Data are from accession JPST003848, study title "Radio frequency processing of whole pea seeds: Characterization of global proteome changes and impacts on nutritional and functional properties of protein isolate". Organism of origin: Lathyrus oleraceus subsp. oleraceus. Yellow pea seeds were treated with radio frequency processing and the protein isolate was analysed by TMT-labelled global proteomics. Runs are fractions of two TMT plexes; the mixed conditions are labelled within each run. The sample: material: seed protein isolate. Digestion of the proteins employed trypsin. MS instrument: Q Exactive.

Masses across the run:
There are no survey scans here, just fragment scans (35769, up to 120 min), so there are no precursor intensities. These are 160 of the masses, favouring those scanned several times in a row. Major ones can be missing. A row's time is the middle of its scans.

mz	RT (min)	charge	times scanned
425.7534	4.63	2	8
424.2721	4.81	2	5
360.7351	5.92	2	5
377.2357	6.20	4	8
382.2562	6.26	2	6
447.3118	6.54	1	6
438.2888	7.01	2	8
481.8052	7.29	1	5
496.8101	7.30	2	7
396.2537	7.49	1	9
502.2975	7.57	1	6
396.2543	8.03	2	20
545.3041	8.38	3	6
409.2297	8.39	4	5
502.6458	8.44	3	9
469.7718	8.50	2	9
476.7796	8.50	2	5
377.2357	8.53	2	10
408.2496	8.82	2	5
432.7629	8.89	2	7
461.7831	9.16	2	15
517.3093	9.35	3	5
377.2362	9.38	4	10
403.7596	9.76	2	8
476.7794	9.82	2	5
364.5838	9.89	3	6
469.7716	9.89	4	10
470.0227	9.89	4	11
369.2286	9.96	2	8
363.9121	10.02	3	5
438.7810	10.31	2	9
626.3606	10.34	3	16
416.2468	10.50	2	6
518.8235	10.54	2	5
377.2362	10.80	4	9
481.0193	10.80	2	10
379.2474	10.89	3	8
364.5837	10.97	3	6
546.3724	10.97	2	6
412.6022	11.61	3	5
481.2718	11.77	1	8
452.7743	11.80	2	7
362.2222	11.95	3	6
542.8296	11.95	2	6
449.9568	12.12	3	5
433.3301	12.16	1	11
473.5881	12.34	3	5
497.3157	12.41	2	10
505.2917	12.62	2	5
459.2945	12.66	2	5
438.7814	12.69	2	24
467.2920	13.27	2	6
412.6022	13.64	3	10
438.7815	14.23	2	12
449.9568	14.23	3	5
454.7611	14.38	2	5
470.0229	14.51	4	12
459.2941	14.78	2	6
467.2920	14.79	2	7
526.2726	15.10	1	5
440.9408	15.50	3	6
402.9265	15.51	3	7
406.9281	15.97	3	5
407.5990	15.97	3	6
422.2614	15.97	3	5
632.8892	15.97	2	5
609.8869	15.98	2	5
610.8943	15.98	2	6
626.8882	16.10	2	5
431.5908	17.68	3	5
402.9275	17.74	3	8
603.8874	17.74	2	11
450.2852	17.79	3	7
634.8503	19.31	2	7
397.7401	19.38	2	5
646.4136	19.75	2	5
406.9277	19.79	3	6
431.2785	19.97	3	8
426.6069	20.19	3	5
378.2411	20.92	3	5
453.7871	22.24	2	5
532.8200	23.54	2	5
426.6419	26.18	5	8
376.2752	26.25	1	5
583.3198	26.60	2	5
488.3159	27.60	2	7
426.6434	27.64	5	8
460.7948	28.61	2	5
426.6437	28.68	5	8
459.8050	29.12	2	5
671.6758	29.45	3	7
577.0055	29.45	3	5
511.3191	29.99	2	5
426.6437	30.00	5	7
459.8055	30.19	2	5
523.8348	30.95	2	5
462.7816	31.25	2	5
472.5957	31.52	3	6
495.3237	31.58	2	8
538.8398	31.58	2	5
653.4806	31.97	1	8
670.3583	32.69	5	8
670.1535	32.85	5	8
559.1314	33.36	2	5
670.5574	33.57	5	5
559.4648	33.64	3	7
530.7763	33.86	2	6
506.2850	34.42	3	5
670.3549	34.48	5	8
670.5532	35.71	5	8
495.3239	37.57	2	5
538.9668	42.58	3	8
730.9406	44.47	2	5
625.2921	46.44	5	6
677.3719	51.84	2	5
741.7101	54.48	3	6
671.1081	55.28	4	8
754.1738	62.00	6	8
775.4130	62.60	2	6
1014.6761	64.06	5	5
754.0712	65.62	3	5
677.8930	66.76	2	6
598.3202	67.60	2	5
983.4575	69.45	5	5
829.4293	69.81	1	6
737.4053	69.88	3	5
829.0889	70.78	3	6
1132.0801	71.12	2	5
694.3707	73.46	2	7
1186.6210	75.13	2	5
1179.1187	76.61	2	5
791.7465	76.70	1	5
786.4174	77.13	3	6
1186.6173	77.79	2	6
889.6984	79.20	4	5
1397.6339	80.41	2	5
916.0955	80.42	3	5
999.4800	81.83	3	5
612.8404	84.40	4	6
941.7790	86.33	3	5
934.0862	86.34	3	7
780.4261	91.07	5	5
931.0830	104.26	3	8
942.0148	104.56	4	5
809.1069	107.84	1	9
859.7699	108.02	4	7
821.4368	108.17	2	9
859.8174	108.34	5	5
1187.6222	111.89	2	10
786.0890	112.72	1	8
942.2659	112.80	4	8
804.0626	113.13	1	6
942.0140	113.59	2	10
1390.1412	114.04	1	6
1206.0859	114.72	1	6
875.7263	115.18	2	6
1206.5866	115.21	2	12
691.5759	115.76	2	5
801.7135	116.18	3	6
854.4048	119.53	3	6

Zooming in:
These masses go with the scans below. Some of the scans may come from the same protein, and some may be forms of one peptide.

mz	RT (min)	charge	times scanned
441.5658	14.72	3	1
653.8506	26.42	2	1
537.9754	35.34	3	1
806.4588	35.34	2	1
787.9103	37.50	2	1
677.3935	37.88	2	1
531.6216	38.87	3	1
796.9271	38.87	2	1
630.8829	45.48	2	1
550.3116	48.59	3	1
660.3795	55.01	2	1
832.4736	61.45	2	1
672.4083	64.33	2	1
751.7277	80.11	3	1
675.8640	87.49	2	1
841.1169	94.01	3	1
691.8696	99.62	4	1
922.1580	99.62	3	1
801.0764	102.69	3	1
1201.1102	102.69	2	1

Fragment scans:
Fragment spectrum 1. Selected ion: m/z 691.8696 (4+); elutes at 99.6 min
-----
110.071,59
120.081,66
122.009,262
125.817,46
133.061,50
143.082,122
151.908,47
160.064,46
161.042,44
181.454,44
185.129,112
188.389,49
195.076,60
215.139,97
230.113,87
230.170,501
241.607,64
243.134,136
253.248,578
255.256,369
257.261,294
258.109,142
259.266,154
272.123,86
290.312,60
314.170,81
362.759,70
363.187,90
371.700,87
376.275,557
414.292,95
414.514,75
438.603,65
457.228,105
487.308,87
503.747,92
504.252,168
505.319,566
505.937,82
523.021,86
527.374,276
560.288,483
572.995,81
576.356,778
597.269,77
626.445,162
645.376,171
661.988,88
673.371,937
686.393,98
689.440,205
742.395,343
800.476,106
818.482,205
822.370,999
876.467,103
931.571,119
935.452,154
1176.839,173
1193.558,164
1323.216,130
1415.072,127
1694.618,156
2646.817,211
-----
Interpreted peaks:
| m/z | ion |
|---|---|
| 376.275 | y1 +K[+229.1629] |
| 505.319 | y2 +E |
| 576.356 | y3 +A |
| 689.440 | y4 +I |
| 818.482 | y5 +E |
| 931.571 | y6 +L |
| 560.288 | b3 +[+229.1629]-ESN |
| 673.371 | b4 +L |
| 822.370 | b5 +C[+45.9877] |
| 935.452 | b6 +L |
| 487.308 | y2-H2O |
| 800.476 | y5-H2O |
| 645.376 | a4 |
| 143.082 | internal AA |
| 185.129 | internal LA |
| 215.139 | internal EL-CO |
| 230.113 | internal GTA |
| 243.134 | internal EL |
| 258.109 | internal AAD |
| 272.123 | internal DVG |
| 314.170 | internal AEL |
| 230.170 | whole tag |
ID: [+229.1629]-ESNLC[+45.9877]LAADVGTAAELLEIAEK[+229.1629] (confidence 90%)
Source protein: Uridine 5'-monophosphate synthase (KIW84_056101, A0A9D4WYE7)

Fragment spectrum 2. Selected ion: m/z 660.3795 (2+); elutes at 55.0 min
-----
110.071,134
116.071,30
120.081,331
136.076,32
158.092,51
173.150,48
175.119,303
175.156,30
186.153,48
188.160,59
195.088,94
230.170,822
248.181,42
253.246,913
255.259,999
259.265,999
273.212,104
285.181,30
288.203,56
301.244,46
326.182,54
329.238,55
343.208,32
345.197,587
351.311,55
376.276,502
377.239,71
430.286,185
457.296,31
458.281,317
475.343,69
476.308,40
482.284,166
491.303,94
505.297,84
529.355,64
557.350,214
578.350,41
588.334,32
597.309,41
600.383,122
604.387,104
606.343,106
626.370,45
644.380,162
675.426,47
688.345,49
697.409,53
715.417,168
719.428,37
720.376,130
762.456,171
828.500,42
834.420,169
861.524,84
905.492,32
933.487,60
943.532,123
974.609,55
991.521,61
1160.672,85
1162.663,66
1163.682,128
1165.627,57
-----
Interpreted peaks:
| m/z | ion |
|---|---|
| 175.119 | y1 +R |
| 600.383 | y5 |
| 991.521 | y8 +FED |
| 329.238 | b1 +(tmt)-V |
| 476.308 | b2 +F |
| 720.376 | b4 +ED |
| 834.420 | b5 +N |
| 933.487 | b6 +V |
| 158.092 | y1-NH3 |
| 301.244 | a1 |
| 905.492 | a6 |
| 120.081 | Imm-F |
| 230.170 | whole tag |
ID: (tmt)-VFEDNVLVR (confidence 99%)
Source protein: 4-hydroxy-4-methyl-2-oxoglutarate aldolase (KIW84_033423, A0A9D4XWV6)

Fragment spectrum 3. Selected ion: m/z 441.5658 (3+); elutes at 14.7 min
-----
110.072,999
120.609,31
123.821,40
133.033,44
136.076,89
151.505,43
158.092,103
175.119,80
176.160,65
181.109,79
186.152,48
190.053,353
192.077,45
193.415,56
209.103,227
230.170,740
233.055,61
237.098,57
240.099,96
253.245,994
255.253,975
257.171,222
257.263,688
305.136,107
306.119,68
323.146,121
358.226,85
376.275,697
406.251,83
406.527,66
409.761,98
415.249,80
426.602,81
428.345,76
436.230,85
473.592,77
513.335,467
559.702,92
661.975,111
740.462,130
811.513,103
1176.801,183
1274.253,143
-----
Interpreted peaks:
| m/z | ion |
|---|---|
| 376.275 | y1 +K(tmt) |
| 513.335 | y2 +H |
| 257.171 | y2++ |
| 740.462 | y4 +NL |
| 406.251 | y5++ +A |
| 190.053 | b1 +(ac)-M(ox) |
| 240.099 | b2-CH4SO |
| 323.146 | internal NAH |
| 436.230 | internal HANL |
| 110.072 | Imm-H |
| 230.170 | whole tag |
ID: (ac)-M(ox)NAHANLHK(tmt) (confidence 99%)
Source protein: protein-serine/threonine phosphatase (KIW84_072364, A0A9D4ZU94)

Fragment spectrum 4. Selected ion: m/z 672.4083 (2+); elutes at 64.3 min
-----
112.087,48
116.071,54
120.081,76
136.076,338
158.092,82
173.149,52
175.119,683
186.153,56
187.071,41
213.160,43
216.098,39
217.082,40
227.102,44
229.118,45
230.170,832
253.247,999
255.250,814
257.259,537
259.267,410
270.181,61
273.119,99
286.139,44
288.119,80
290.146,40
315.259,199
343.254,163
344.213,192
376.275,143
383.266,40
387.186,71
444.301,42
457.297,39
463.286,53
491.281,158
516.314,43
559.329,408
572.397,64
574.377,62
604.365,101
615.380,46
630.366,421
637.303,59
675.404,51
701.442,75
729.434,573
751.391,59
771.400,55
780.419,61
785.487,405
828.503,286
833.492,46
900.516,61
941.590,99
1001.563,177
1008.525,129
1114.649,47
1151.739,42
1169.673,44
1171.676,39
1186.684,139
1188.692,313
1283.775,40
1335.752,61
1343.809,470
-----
Interpreted peaks:
| m/z | ion |
|---|---|
| 175.119 | y1 +R |
| 290.146 | y2 +D |
| 516.314 | y4 +LI |
| 615.380 | y5 +V |
| 785.487 | y7 +AV |
| 900.516 | y8 +D |
| 1001.563 | y9 +T |
| 343.254 | b1 +(tmt)-I |
| 444.301 | b2 +T |
| 559.329 | b3 +D |
| 630.366 | b4 +A |
| 729.434 | b5 +V |
| 828.503 | b6 +V |
| 941.590 | b7 +L |
| 158.092 | y1-NH3 |
| 273.119 | y2-NH3 |
| 315.259 | a1 |
| 701.442 | a5 |
| 1343.809 | prec |
| 270.181 | internal AVV |
| 286.139 | internal DAV |
| 288.119 | internal TDA |
| 383.266 | internal AVVL |
| 387.186 | internal TDAV |
| 112.087 | Imm-R-NH3 |
| 230.170 | whole tag |
ID: (tmt)-ITDAVVLIDR (confidence 99%)
Source protein: Uridine 5'-monophosphate synthase (KIW84_056101, A0A9D4WYE7)

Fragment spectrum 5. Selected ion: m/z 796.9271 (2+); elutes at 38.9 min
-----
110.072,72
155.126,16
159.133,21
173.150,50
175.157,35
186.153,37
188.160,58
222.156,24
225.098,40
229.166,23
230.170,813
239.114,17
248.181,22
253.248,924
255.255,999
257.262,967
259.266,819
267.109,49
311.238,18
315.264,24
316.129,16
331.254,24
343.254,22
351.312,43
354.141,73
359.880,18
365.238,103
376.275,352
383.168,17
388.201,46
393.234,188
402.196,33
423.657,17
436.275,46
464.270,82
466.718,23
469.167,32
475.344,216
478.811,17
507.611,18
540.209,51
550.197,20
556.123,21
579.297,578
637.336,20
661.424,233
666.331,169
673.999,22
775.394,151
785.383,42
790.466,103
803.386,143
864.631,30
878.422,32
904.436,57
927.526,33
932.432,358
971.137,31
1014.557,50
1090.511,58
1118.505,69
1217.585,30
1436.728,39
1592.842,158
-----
Interpreted peaks:
| m/z | ion |
|---|---|
| 376.275 | y1 +K(tmt) |
| 475.344 | y2 +V |
| 661.424 | y3 +W |
| 790.466 | y4 +E |
| 927.526 | y5 +H |
| 1014.557 | y6 +S |
| 393.234 | b1 +(tmt)-Y |
| 464.270 | b2 +A |
| 579.297 | b3 +D |
| 666.331 | b4 +S |
| 803.386 | b5 +H |
| 402.196 | b5++ |
| 932.432 | b6 +E |
| 466.718 | b6++ |
| 1118.505 | b7 +W |
| 1217.585 | b8 +V |
| 785.383 | b5-H2O |
| 365.238 | a1 |
| 436.275 | a2 |
| 775.394 | a5 |
| 904.436 | a6 |
| 1090.511 | a7 |
| 1592.842 | prec |
| 354.141 | internal SHE |
| 469.167 | internal DSHE |
| 110.072 | Imm-H |
| 230.170 | whole tag |
ID: (tmt)-YADSHEWVK(tmt) (confidence 99%)
Source protein: Glycine cleavage system H protein (KIW84_073349, A0A9D4ZVG3)

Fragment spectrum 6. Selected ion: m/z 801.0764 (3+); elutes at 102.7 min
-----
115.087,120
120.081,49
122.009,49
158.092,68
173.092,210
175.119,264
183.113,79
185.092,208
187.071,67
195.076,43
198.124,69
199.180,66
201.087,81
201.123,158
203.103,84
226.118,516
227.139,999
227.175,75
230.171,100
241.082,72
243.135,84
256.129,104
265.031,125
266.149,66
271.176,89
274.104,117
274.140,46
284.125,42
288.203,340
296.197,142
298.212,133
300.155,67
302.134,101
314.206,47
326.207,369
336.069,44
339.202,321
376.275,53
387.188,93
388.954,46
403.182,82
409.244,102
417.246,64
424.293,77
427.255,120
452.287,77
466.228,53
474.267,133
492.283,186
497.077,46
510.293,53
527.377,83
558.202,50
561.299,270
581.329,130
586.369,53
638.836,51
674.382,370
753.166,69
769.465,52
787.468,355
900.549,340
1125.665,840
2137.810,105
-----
Interpreted peaks:
| m/z | ion |
|---|---|
| 175.119 | y1 +R |
| 288.203 | y2 +L |
| 417.246 | y3 +E |
| 474.267 | y4 +G |
| 561.299 | y5 +S |
| 674.382 | y6 +L |
| 787.468 | y7 +I |
| 900.549 | y8 +L |
| 1125.665 | y10 +PQ |
| 227.139 | b2 +[+42.0106]-AL |
| 326.207 | b3 +V |
| 427.255 | b4 +T |
| 158.092 | y1-NH3 |
| 271.176 | y2-NH3 |
| 409.244 | b4-H2O |
| 510.293 | b5-H2O |
| 581.329 | b6-H2O |
| 298.212 | a3 |
| 173.092 | internal TA |
| 183.113 | internal VT-H2O |
| 185.092 | internal TT-H2O |
| 187.071 | internal DA |
| 198.124 | internal PQ-CO |
| 199.180 | internal LI-CO |
| 201.087 | internal AE |
| 201.123 | internal VT |
| 203.103 | internal TT |
| 226.118 | internal PQ |
| 227.175 | internal LI |
| 243.135 | internal EL |
| 256.129 | internal TTA-H2O |
| 265.031 | internal C[+45.9877]D |
| 274.104 | internal SGE |
| 274.140 | internal TTA |
| 284.125 | internal TAE-H2O |
| 296.197 | internal LVT-H2O |
| 300.155 | internal AEV |
| 302.134 | internal TAE |
| 314.206 | internal LVT |
| 336.069 | internal C[+45.9877]DA |
| 339.202 | internal PQL |
| 387.188 | internal LSGE |
| 403.182 | internal TTAE |
| 452.287 | internal PQLI |
ID: [+42.0106]-ALVTTAEVC[+45.9877]DANPQLILSGELR (confidence 90%)
Source protein: 4-hydroxy-4-methyl-2-oxoglutarate aldolase (KIW84_033423, A0A9D4XWV6)

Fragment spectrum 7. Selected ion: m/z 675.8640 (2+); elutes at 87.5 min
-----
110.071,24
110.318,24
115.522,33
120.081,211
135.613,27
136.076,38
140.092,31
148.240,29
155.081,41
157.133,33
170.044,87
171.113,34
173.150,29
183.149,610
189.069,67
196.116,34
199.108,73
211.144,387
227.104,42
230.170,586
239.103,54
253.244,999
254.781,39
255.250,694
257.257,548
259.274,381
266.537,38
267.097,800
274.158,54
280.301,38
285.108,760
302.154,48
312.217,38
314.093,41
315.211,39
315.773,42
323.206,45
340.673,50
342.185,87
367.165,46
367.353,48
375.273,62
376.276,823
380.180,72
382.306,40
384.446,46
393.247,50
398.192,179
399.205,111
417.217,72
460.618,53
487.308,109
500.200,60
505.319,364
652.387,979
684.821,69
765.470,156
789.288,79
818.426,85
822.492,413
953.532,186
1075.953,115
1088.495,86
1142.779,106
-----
Interpreted peaks: no ion series assigned
ID: no peptide assigned

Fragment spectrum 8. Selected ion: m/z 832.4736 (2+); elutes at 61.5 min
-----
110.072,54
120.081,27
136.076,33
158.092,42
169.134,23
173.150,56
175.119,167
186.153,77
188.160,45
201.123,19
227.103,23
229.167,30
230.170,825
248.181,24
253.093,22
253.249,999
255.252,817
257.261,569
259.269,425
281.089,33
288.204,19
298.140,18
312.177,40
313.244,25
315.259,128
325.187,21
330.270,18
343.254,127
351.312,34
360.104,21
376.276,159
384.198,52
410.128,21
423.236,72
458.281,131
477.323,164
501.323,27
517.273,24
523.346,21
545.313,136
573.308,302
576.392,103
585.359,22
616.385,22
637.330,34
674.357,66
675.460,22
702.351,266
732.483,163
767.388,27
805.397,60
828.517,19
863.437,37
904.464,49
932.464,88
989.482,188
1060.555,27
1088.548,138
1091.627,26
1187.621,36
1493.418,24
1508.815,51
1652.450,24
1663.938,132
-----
Interpreted peaks:
| m/z | ion |
|---|---|
| 376.276 | y1 +K(tmt) |
| 477.323 | y2 +T |
| 576.392 | y3 +V |
| 675.460 | y4 +V |
| 732.483 | y5 +G |
| 1091.627 | y8 +EMV |
| 343.254 | b1 +(tmt)-L |
| 458.281 | b2 +D |
| 573.308 | b3 +D |
| 702.351 | b4 +E |
| 932.464 | b6 +MV |
| 989.482 | b7 +G |
| 1088.548 | b8 +V |
| 1187.621 | b9 +V |
| 315.259 | a1 |
| 545.313 | a3 |
| 674.357 | a4 |
| 904.464 | a6 |
| 1060.555 | a8 |
| 1663.938 | prec |
| 360.104 | internal DDE |
| 230.170 | whole tag |
ID: (tmt)-LDDEMVGVVTK(tmt) (confidence 99%)
Source protein: Uridine 5'-monophosphate synthase (KIW84_056101, A0A9D4WYE7)

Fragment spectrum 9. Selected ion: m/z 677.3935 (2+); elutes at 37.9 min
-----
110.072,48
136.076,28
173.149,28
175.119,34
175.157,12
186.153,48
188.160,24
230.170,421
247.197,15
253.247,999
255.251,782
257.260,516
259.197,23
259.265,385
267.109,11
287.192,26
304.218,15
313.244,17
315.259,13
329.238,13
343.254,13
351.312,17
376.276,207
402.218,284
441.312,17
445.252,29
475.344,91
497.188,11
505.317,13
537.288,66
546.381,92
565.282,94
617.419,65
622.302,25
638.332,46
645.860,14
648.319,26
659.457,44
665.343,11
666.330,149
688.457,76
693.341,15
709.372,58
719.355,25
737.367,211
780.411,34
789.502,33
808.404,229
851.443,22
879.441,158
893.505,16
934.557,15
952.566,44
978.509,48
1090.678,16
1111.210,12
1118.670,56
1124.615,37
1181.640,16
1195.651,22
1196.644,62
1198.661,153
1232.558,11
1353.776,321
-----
Interpreted peaks:
| m/z | ion |
|---|---|
| 376.276 | y1 +K(tmt) |
| 475.344 | y2 +V |
| 546.381 | y3 +A |
| 617.419 | y4 +A |
| 688.457 | y5 +A |
| 789.502 | y6 +T |
| 952.566 | y7 +Y |
| 287.192 | b1 +(tmt)-G |
| 402.218 | b2 +D |
| 565.282 | b3 +Y |
| 666.330 | b4 +T |
| 737.367 | b5 +A |
| 808.404 | b6 +A |
| 879.441 | b7 +A |
| 978.509 | b8 +V |
| 934.557 | y7-H2O |
| 648.319 | b4-H2O |
| 719.355 | b5-H2O |
| 259.197 | a1 |
| 537.288 | a3 |
| 638.332 | a4 |
| 709.372 | a5 |
| 780.411 | a6 |
| 851.443 | a7 |
| 1353.776 | prec |
| 136.076 | Imm-Y |
| 230.170 | whole tag |
ID: (tmt)-GDYTAAAVK(tmt) (confidence 99%)
Source protein: Uridine 5'-monophosphate synthase (KIW84_056101, A0A9D4WYE7)

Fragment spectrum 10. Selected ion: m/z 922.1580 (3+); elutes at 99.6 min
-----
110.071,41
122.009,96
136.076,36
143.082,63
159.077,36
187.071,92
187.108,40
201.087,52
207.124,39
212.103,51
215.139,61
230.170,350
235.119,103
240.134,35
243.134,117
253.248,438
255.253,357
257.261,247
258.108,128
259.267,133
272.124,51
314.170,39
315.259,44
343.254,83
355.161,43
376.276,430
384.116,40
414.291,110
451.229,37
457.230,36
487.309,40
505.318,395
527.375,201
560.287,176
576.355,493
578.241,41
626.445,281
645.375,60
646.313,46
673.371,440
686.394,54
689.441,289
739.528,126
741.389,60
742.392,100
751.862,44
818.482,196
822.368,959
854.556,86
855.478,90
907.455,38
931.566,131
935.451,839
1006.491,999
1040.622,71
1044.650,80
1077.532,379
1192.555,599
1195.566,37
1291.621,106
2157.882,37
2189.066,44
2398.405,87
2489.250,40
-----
The same neutral mass as scan 1, in a different charge state and at about the same time. Shared peaks include scan 1's b5, b6, y1, y2, y3, y4, y5 and y6.
Interpreted peaks:
| m/z | ion |
|---|---|
| 376.276 | y1 +K[+229.1629] |
| 505.318 | y2 +E |
| 576.355 | y3 +A |
| 689.441 | y4 +I |
| 818.482 | y5 +E |
| 931.566 | y6 +L |
| 1044.650 | y7 +L |
| 560.287 | b3 +[+229.1629]-ESN |
| 673.371 | b4 +L |
| 822.368 | b5 +C[+45.9877] |
| 935.451 | b6 +L |
| 1006.491 | b7 +A |
| 1077.532 | b8 +A |
| 1192.555 | b9 +D |
| 1291.621 | b10 +V |
| 487.309 | y2-H2O |
| 645.375 | a4 |
| 907.455 | a6 |
| 143.082 | internal AA |
| 159.077 | internal GT |
| 187.071 | internal AD |
| 201.087 | internal AE |
| 215.139 | internal EL-CO |
| 243.134 | internal EL |
| 258.108 | internal AAD |
| 272.124 | internal DVG |
| 314.170 | internal AEL |
| 230.170 | whole tag |
ID: [+229.1629]-ESNLC[+45.9877]LAADVGTAAELLEIAEK[+229.1629] (confidence 90%)
Source protein: Uridine 5'-monophosphate synthase (KIW84_056101, A0A9D4WYE7)

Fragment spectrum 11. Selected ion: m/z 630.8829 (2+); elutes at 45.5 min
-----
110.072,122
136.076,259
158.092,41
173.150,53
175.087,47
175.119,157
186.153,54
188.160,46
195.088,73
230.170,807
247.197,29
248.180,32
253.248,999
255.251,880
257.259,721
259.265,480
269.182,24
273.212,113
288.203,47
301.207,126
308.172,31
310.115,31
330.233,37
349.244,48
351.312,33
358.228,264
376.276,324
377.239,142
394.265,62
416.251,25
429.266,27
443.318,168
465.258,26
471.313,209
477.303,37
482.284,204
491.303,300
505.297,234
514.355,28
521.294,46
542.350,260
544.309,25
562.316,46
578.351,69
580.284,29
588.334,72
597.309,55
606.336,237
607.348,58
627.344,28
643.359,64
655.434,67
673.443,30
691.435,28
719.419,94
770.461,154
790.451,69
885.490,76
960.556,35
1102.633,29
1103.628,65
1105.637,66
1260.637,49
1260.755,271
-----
Interpreted peaks:
| m/z | ion |
|---|---|
| 376.276 | y1 +K(tmt) |
| 491.303 | y2 +D |
| 606.336 | y3 +D |
| 719.419 | y4 +L |
| 790.451 | y5 +A |
| 471.313 | b2 +(tmt)-LQ |
| 542.350 | b3 +A |
| 655.434 | b4 +L |
| 770.461 | b5 +D |
| 885.490 | b6 +D |
| 443.318 | a2 |
| 514.355 | a3 |
| 1260.755 | prec |
| 230.170 | whole tag |
ID: (tmt)-LQALDDK(tmt) (confidence 90%)
Source protein: Uncharacterized protein (KIW84_073700, A0A9D4VS12)

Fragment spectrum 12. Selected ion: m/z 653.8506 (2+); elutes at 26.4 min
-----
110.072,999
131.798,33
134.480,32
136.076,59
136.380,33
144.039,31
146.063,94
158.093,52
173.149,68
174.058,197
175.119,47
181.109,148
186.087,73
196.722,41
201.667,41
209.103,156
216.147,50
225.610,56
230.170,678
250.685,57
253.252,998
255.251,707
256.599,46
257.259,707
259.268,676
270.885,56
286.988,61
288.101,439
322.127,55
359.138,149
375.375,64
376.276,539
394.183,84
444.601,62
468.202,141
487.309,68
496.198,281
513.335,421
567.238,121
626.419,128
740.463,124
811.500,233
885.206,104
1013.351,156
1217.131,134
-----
Relative to scan 3, this peptide measures about 15.99 Da lighter. Recurring here: that scan's y1, y2 and y4. Shifted by that mass: scan 3's b1 to 174.058.
Interpreted peaks:
| m/z | ion |
|---|---|
| 376.276 | y1 +K(tmt) |
| 513.335 | y2 +H |
| 626.419 | y3 +L |
| 740.463 | y4 +N |
| 811.500 | y5 +A |
| 174.058 | b1 +(ac)-M |
| 288.101 | b2 +N |
| 359.138 | b3 +A |
| 496.198 | b4 +H |
| 567.238 | b5 +A |
| 146.063 | a1 |
| 468.202 | a4 |
| 394.183 | internal NAHA |
| 110.072 | Imm-H |
| 230.170 | whole tag |
ID: (ac)-MNAHANLHK(tmt) (confidence 99%)
Source protein: protein-serine/threonine phosphatase (KIW84_072364, A0A9D4ZU94)

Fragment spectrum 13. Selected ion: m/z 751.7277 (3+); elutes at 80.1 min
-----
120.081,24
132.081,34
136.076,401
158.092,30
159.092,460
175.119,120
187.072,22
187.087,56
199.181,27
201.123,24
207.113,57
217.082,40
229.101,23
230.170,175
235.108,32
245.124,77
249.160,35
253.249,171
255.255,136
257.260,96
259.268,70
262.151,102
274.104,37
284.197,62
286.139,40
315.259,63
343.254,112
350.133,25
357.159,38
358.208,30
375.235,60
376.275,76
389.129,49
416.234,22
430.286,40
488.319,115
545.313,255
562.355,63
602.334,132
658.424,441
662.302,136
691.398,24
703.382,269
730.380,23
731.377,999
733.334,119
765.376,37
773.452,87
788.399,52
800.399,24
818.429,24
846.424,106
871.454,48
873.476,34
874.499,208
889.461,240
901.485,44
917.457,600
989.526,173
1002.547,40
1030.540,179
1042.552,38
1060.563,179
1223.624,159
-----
Interpreted peaks:
| m/z | ion |
|---|---|
| 175.119 | y1 +R |
| 262.151 | y2 +S |
| 375.235 | y3 +I |
| 488.319 | y4 +L |
| 658.424 | y6 +GI |
| 773.452 | y7 +D |
| 874.499 | y8 +T |
| 989.526 | y9 +D |
| 1060.563 | y10 +A |
| 1223.624 | y11 +Y |
| 343.254 | b1 +(tmt)-I |
| 430.286 | b2 +S |
| 545.313 | b3 +D |
| 602.334 | b4 +G |
| 731.377 | b5 +E |
| 917.457 | b6 +W |
| 1030.540 | b7 +L |
| 158.092 | y1-NH3 |
| 245.124 | y2-NH3 |
| 358.208 | y3-NH3 |
| 1042.552 | y10-H2O |
| 846.424 | y15-NH3++ |
| 315.259 | a1 |
| 703.382 | a5 |
| 889.461 | a6 |
| 1002.547 | a7 |
| 187.072 | internal GE |
| 201.123 | internal IS |
| 207.113 | internal YA-CO |
| 217.082 | internal DT |
| 235.108 | internal YA |
| 274.104 | internal TDG |
| 284.197 | internal GIL |
| 286.139 | internal DGI |
| 350.133 | internal YAD |
| 389.129 | internal SDGE |
| 136.076 | Imm-Y |
| 159.092 | Imm-W |
| 230.170 | whole tag |
ID: (tmt)-ISDGEWLYADTDGILISR (confidence 99%)
Source protein: 4-hydroxy-4-methyl-2-oxoglutarate aldolase (KIW84_033423, A0A9D4XWV6)

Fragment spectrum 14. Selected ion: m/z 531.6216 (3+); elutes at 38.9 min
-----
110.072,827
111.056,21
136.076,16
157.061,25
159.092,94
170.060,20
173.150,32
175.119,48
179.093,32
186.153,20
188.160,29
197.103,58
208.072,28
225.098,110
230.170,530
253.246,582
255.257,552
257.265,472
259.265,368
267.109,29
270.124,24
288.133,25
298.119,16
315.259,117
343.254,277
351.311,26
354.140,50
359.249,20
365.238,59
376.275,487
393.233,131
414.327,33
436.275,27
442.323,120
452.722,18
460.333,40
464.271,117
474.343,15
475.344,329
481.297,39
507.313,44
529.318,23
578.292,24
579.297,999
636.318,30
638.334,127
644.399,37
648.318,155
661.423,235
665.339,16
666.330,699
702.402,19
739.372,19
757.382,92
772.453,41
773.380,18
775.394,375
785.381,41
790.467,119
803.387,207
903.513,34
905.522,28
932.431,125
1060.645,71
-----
The same neutral mass as scan 5, in a different charge state and at about the same time. The peaks in common include that scan's b3, b4, b5, b6, y1, y2, y3 and y4.
Interpreted peaks:
| m/z | ion |
|---|---|
| 376.275 | y1 +K(tmt) |
| 475.344 | y2 +V |
| 661.423 | y3 +W |
| 790.467 | y4 +E |
| 393.233 | b1 +(tmt)-Y |
| 464.271 | b2 +A |
| 579.297 | b3 +D |
| 666.330 | b4 +S |
| 803.387 | b5 +H |
| 932.431 | b6 +E |
| 359.249 | y1-NH3 |
| 644.399 | y3-NH3 |
| 772.453 | y4-H2O |
| 648.318 | b4-H2O |
| 785.381 | b5-H2O |
| 365.238 | a1 |
| 436.275 | a2 |
| 638.334 | a4 |
| 775.394 | a5 |
| 197.103 | internal SH-CO |
| 225.098 | internal SH |
| 267.109 | internal HE |
| 354.140 | internal SHE |
| 110.072 | Imm-H |
| 136.076 | Imm-Y |
| 159.092 | Imm-W |
| 230.170 | whole tag |
ID: (tmt)-YADSHEWVK(tmt) (confidence 99%)
Source protein: Glycine cleavage system H protein (KIW84_073349, A0A9D4ZVG3)

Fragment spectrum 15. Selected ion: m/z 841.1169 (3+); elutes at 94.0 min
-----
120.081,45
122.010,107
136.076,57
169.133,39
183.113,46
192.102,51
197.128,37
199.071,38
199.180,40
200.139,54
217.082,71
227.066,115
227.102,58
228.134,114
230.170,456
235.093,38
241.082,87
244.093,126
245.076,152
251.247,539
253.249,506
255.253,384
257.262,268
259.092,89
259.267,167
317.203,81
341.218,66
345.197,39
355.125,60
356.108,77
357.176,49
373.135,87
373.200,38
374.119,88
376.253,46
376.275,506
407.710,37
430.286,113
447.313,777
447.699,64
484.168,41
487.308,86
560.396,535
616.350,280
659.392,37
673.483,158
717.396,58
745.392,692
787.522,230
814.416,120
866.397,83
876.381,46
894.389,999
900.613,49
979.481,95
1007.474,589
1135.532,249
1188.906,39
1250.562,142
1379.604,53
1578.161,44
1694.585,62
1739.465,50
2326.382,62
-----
Interpreted peaks:
| m/z | ion |
|---|---|
| 376.275 | y1 +K[+229.1629] |
| 447.313 | y2 +A |
| 560.396 | y3 +L |
| 673.483 | y4 +L |
| 787.522 | y5 +N |
| 900.613 | y6 +L |
| 317.203 | b1 +[+229.1629]-S |
| 430.286 | b2 +I |
| 487.308 | b3 +G |
| 616.350 | b4 +E |
| 745.392 | b5 +E |
| 894.389 | b6 +C[+45.9877] |
| 1007.474 | b7 +I |
| 1135.532 | b8 +Q |
| 1250.562 | b9 +D |
| 1379.604 | b10 +E |
| 876.381 | b6-H2O |
| 717.396 | a5 |
| 866.397 | a6 |
| 979.481 | a7 |
| 200.139 | internal LN-CO |
| 217.082 | internal DE-CO |
| 227.066 | internal DE-H2O |
| 228.134 | internal LN |
| 241.082 | internal EE-H2O |
| 244.093 | internal QD |
| 245.076 | internal DE |
| 259.092 | internal EE |
| 341.218 | internal LLN |
| 355.125 | internal QDE-H2O |
| 356.108 | internal DEE-H2O |
| 357.176 | internal IQD |
| 373.135 | internal QDE |
| 374.119 | internal DEE |
| 230.170 | whole tag |
ID: [+229.1629]-SIGEEC[+45.9877]IQDEELLNLLAK[+229.1629] (confidence 90%)
Source protein: tyrosine--tRNA ligase (KIW84_062807, A0A9D4W5Z1)

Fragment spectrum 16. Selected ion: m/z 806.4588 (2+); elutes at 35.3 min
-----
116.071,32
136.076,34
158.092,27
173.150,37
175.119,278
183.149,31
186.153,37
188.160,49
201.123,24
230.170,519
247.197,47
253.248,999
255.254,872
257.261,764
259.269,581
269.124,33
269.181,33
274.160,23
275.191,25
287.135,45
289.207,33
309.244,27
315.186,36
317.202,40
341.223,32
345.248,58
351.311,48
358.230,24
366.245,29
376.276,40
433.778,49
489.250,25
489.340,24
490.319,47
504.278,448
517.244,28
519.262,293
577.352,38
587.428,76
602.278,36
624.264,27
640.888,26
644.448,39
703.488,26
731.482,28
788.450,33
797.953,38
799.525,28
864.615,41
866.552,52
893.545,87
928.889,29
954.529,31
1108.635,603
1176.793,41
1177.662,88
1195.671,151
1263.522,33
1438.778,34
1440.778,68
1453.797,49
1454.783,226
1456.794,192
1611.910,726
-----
Interpreted peaks:
| m/z | ion |
|---|---|
| 175.119 | y1 +R |
| 504.278 | y4 +SLE |
| 587.428 | b1 +(tmt)-K(tmt) |
| 644.448 | b2 +G |
| 731.482 | b3 +S |
| 1108.635 | b6 +YVD |
| 1195.671 | b7 +S |
| 158.092 | y1-NH3 |
| 287.135 | y2-NH3 |
| 602.278 | y5-NH3 |
| 1177.662 | b7-H2O |
| 703.488 | a3 |
| 797.953 | prec-NH3++ |
| 1611.910 | prec |
| 136.076 | Imm-Y |
| 230.170 | whole tag |
ID: (tmt)-K(tmt)GSYVDSLER (confidence 98%)
Source protein: protein-serine/threonine phosphatase (KIW84_072364, A0A9D4ZU94)

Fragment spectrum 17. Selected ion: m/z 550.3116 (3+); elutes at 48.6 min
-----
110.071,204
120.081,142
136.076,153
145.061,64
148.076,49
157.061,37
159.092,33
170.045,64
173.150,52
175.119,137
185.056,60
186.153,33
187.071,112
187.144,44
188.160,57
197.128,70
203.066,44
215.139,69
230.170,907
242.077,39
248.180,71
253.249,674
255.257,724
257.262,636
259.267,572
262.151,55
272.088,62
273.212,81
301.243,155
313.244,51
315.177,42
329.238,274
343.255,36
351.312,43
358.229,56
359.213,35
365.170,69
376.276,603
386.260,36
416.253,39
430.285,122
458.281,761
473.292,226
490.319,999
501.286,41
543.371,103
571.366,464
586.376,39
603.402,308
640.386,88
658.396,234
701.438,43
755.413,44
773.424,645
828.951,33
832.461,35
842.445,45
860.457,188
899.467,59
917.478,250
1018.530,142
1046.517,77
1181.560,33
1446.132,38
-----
Interpreted peaks:
| m/z | ion |
|---|---|
| 376.276 | y1 +K(tmt) |
| 490.319 | y2 +N |
| 603.402 | y3 +L |
| 329.238 | b1 +(tmt)-V |
| 458.281 | b2 +E |
| 571.366 | b3 +L |
| 658.396 | b4 +S |
| 773.424 | b5 +D |
| 860.457 | b6 +S |
| 917.478 | b7 +G |
| 1046.517 | b8 +E |
| 473.292 | y2-NH3 |
| 586.376 | y3-NH3 |
| 640.386 | b4-H2O |
| 755.413 | b5-H2O |
| 842.445 | b6-H2O |
| 899.467 | b7-H2O |
| 301.243 | a1 |
| 430.285 | a2 |
| 543.371 | a3 |
| 832.461 | a6 |
| 1018.530 | a8 |
| 145.061 | internal SG |
| 185.056 | internal SD-H2O |
| 187.071 | internal GE |
| 203.066 | internal SD |
| 230.170 | whole tag |
ID: (tmt)-VELSDSGELNK(tmt) (confidence 99%)
Source protein: Glycine cleavage system H protein (KIW84_073349, A0A9D4ZVG3)

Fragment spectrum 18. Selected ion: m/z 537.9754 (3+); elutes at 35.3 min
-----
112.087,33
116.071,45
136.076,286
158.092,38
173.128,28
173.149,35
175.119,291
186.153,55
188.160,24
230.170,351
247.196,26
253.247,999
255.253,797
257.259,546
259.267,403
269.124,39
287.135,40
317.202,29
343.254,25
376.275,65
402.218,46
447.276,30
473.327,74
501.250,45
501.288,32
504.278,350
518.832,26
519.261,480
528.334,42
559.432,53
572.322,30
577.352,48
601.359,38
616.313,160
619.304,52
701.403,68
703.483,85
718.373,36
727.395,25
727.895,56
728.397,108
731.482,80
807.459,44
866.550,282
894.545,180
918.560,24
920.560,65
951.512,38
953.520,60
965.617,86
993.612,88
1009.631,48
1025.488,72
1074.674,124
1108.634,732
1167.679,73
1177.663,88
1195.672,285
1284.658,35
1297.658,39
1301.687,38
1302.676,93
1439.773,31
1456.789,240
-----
Same neutral mass as scan 16, in a different charge state and at about the same time. Recurring here: that scan's b3, b6, b7, y1 and y4.
Interpreted peaks:
| m/z | ion |
|---|---|
| 175.119 | y1 +R |
| 504.278 | y4 +SLE |
| 619.304 | y5 +D |
| 718.373 | y6 +V |
| 1025.488 | y9 +GSY |
| 731.482 | b3 +(tmt)-K(tmt)GS |
| 894.545 | b4 +Y |
| 993.612 | b5 +V |
| 1108.634 | b6 +D |
| 1195.672 | b7 +S |
| 158.092 | y1-NH3 |
| 287.135 | y2-NH3 |
| 1177.663 | b7-H2O |
| 559.432 | a1 |
| 703.483 | a3 |
| 866.550 | a4 |
| 965.617 | a5 |
| 1167.679 | a7 |
| 112.087 | Imm-R-NH3 |
| 136.076 | Imm-Y |
| 230.170 | whole tag |
ID: (tmt)-K(tmt)GSYVDSLER (confidence 99%)
Source protein: protein-serine/threonine phosphatase (KIW84_072364, A0A9D4ZU94)

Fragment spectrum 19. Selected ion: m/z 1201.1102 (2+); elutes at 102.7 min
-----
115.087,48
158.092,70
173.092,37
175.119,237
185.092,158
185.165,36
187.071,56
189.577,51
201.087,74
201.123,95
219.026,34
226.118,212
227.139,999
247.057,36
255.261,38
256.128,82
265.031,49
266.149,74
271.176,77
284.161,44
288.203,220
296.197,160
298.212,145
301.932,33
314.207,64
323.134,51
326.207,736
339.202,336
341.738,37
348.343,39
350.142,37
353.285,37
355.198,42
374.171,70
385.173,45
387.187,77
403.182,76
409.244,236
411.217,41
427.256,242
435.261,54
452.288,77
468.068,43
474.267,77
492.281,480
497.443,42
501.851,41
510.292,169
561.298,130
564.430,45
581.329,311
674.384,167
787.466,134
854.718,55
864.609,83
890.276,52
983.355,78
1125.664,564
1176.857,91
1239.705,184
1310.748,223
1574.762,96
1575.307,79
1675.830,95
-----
Same neutral mass as scan 6, at another charge and at about the same time. Recurring here: scan 6's b4, y1, y2, y4, y5, y6, y7 and y10.
Interpreted peaks:
| m/z | ion |
|---|---|
| 175.119 | y1 +R |
| 288.203 | y2 +L |
| 474.267 | y4 +GE |
| 561.298 | y5 +S |
| 674.384 | y6 +L |
| 787.466 | y7 +I |
| 1125.664 | y10 +PQL |
| 1239.705 | y11 +N |
| 1310.748 | y12 +A |
| 1574.762 | y14 +C[+45.9877]D |
| 227.139 | b2 +[+42.0106]-AL |
| 326.207 | b3 +V |
| 427.256 | b4 +T |
| 158.092 | y1-NH3 |
| 271.176 | y2-NH3 |
| 409.244 | b4-H2O |
| 510.292 | b5-H2O |
| 581.329 | b6-H2O |
| 298.212 | a3 |
| 173.092 | internal TA |
| 187.071 | internal DA |
| 201.087 | internal AE |
| 201.123 | internal VT |
| 226.118 | internal PQ |
| 265.031 | internal C[+45.9877]D |
| 296.197 | internal LVT-H2O |
| 314.207 | internal LVT |
| 339.202 | internal PQL |
| 387.187 | internal LSGE |
| 403.182 | internal TTAE |
| 452.288 | internal PQLI |
ID: [+42.0106]-ALVTTAEVC[+45.9877]DANPQLILSGELR (confidence 90%)
Source protein: 4-hydroxy-4-methyl-2-oxoglutarate aldolase (KIW84_033423, A0A9D4XWV6)

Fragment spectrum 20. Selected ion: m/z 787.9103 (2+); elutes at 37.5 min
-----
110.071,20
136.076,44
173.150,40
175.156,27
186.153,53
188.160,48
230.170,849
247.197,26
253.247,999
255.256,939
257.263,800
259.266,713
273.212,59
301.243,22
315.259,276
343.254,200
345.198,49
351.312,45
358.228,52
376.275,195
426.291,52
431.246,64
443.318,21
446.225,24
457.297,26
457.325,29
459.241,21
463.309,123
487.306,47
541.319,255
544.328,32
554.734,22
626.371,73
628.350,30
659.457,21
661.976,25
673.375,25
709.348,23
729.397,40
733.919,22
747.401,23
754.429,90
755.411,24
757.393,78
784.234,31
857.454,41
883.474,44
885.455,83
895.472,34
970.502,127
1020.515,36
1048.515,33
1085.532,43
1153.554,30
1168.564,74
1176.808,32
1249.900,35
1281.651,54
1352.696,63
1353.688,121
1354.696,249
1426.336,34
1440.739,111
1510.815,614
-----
Interpreted peaks:
| m/z | ion |
|---|---|
| 376.275 | y1 +K(tmt) |
| 463.309 | y2 +S |
| 626.371 | y3 +Y |
| 754.429 | y4 +Q |
| 883.474 | y5 +E |
| 970.502 | y6 +S |
| 1085.532 | y7 +D |
| 343.254 | b1 +(tmt)-L |
| 1168.564 | y8-CH4SO |
| 426.291 | b2-CH4SO |
| 541.319 | b3-CH4SO |
| 628.350 | b4-CH4SO |
| 757.393 | b5-CH4SO |
| 885.455 | b6-CH4SO |
| 1048.515 | b7-CH4SO |
| 315.259 | a1 |
| 136.076 | Imm-Y |
| 230.170 | whole tag |
ID: (tmt)-LM(ox)DSEQYSK(tmt) (confidence 90%)
Source protein: Glycine cleavage system H protein (KIW84_073349, A0A9D4ZVG3)

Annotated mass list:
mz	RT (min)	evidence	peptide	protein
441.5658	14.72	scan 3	(ac)-M(ox)NAHANLHK(tmt)	protein-serine/threonine phosphatase (A0A9D4ZU94)
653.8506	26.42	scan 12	(ac)-MNAHANLHK(tmt)	protein-serine/threonine phosphatase (A0A9D4ZU94)
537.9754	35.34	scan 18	(tmt)-K(tmt)GSYVDSLER	protein-serine/threonine phosphatase (A0A9D4ZU94)
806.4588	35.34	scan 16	(tmt)-K(tmt)GSYVDSLER	protein-serine/threonine phosphatase (A0A9D4ZU94)
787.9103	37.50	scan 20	(tmt)-LM(ox)DSEQYSK(tmt)	Glycine cleavage system H protein (A0A9D4ZVG3)
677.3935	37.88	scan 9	(tmt)-GDYTAAAVK(tmt)	Uridine 5'-monophosphate synthase (A0A9D4WYE7)
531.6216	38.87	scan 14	(tmt)-YADSHEWVK(tmt)	Glycine cleavage system H protein (A0A9D4ZVG3)
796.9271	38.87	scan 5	(tmt)-YADSHEWVK(tmt)	Glycine cleavage system H protein (A0A9D4ZVG3)
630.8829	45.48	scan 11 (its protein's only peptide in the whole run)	(tmt)-LQALDDK(tmt)	Uncharacterized protein (A0A9D4VS12) (rests on one peptide)
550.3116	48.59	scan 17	(tmt)-VELSDSGELNK(tmt)	Glycine cleavage system H protein (A0A9D4ZVG3)
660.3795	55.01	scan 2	(tmt)-VFEDNVLVR	4-hydroxy-4-methyl-2-oxoglutarate aldolase (A0A9D4XWV6)
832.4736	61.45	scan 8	(tmt)-LDDEMVGVVTK(tmt)	Uridine 5'-monophosphate synthase (A0A9D4WYE7)
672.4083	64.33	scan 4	(tmt)-ITDAVVLIDR	Uridine 5'-monophosphate synthase (A0A9D4WYE7)
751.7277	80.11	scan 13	(tmt)-ISDGEWLYADTDGILISR	4-hydroxy-4-methyl-2-oxoglutarate aldolase (A0A9D4XWV6)
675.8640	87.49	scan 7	unknown	-
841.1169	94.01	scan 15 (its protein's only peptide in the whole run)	[+229.1629]-SIGEEC[+45.9877]IQDEELLNLLAK[+229.1629]	tyrosine--tRNA ligase (A0A9D4W5Z1) (rests on one peptide)
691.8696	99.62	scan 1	[+229.1629]-ESNLC[+45.9877]LAADVGTAAELLEIAEK[+229.1629]	Uridine 5'-monophosphate synthase (A0A9D4WYE7)
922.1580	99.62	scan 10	[+229.1629]-ESNLC[+45.9877]LAADVGTAAELLEIAEK[+229.1629]	Uridine 5'-monophosphate synthase (A0A9D4WYE7)
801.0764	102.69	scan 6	[+42.0106]-ALVTTAEVC[+45.9877]DANPQLILSGELR	4-hydroxy-4-methyl-2-oxoglutarate aldolase (A0A9D4XWV6)
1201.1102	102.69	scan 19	[+42.0106]-ALVTTAEVC[+45.9877]DANPQLILSGELR	4-hydroxy-4-methyl-2-oxoglutarate aldolase (A0A9D4XWV6)

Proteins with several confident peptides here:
- Scans 1, 4, 8, 9 and 10: 4 peptides of Uridine 5'-monophosphate synthase (KIW84_056101, A0A9D4WYE7). These scans cover residues 143-152, 186-196, 245-266 and 374-382 of its 478 residues.
- Scans 2, 6, 13 and 19: 3 peptides of 4-hydroxy-4-methyl-2-oxoglutarate aldolase (KIW84_033423, A0A9D4XWV6). These scans cover residues 2-23, 47-55 and 144-161 of its 166 residues.
- Scans 3, 12, 16 and 18: 2 peptides of protein-serine/threonine phosphatase (KIW84_072364, A0A9D4ZU94). These scans cover residues 1-9 and 31-40 of its 320 residues.
- Scans 5, 14, 17 and 20: 3 peptides of Glycine cleavage system H protein (KIW84_073349, A0A9D4ZVG3). These scans cover residues 33-41 and 127-146 of its 155 residues.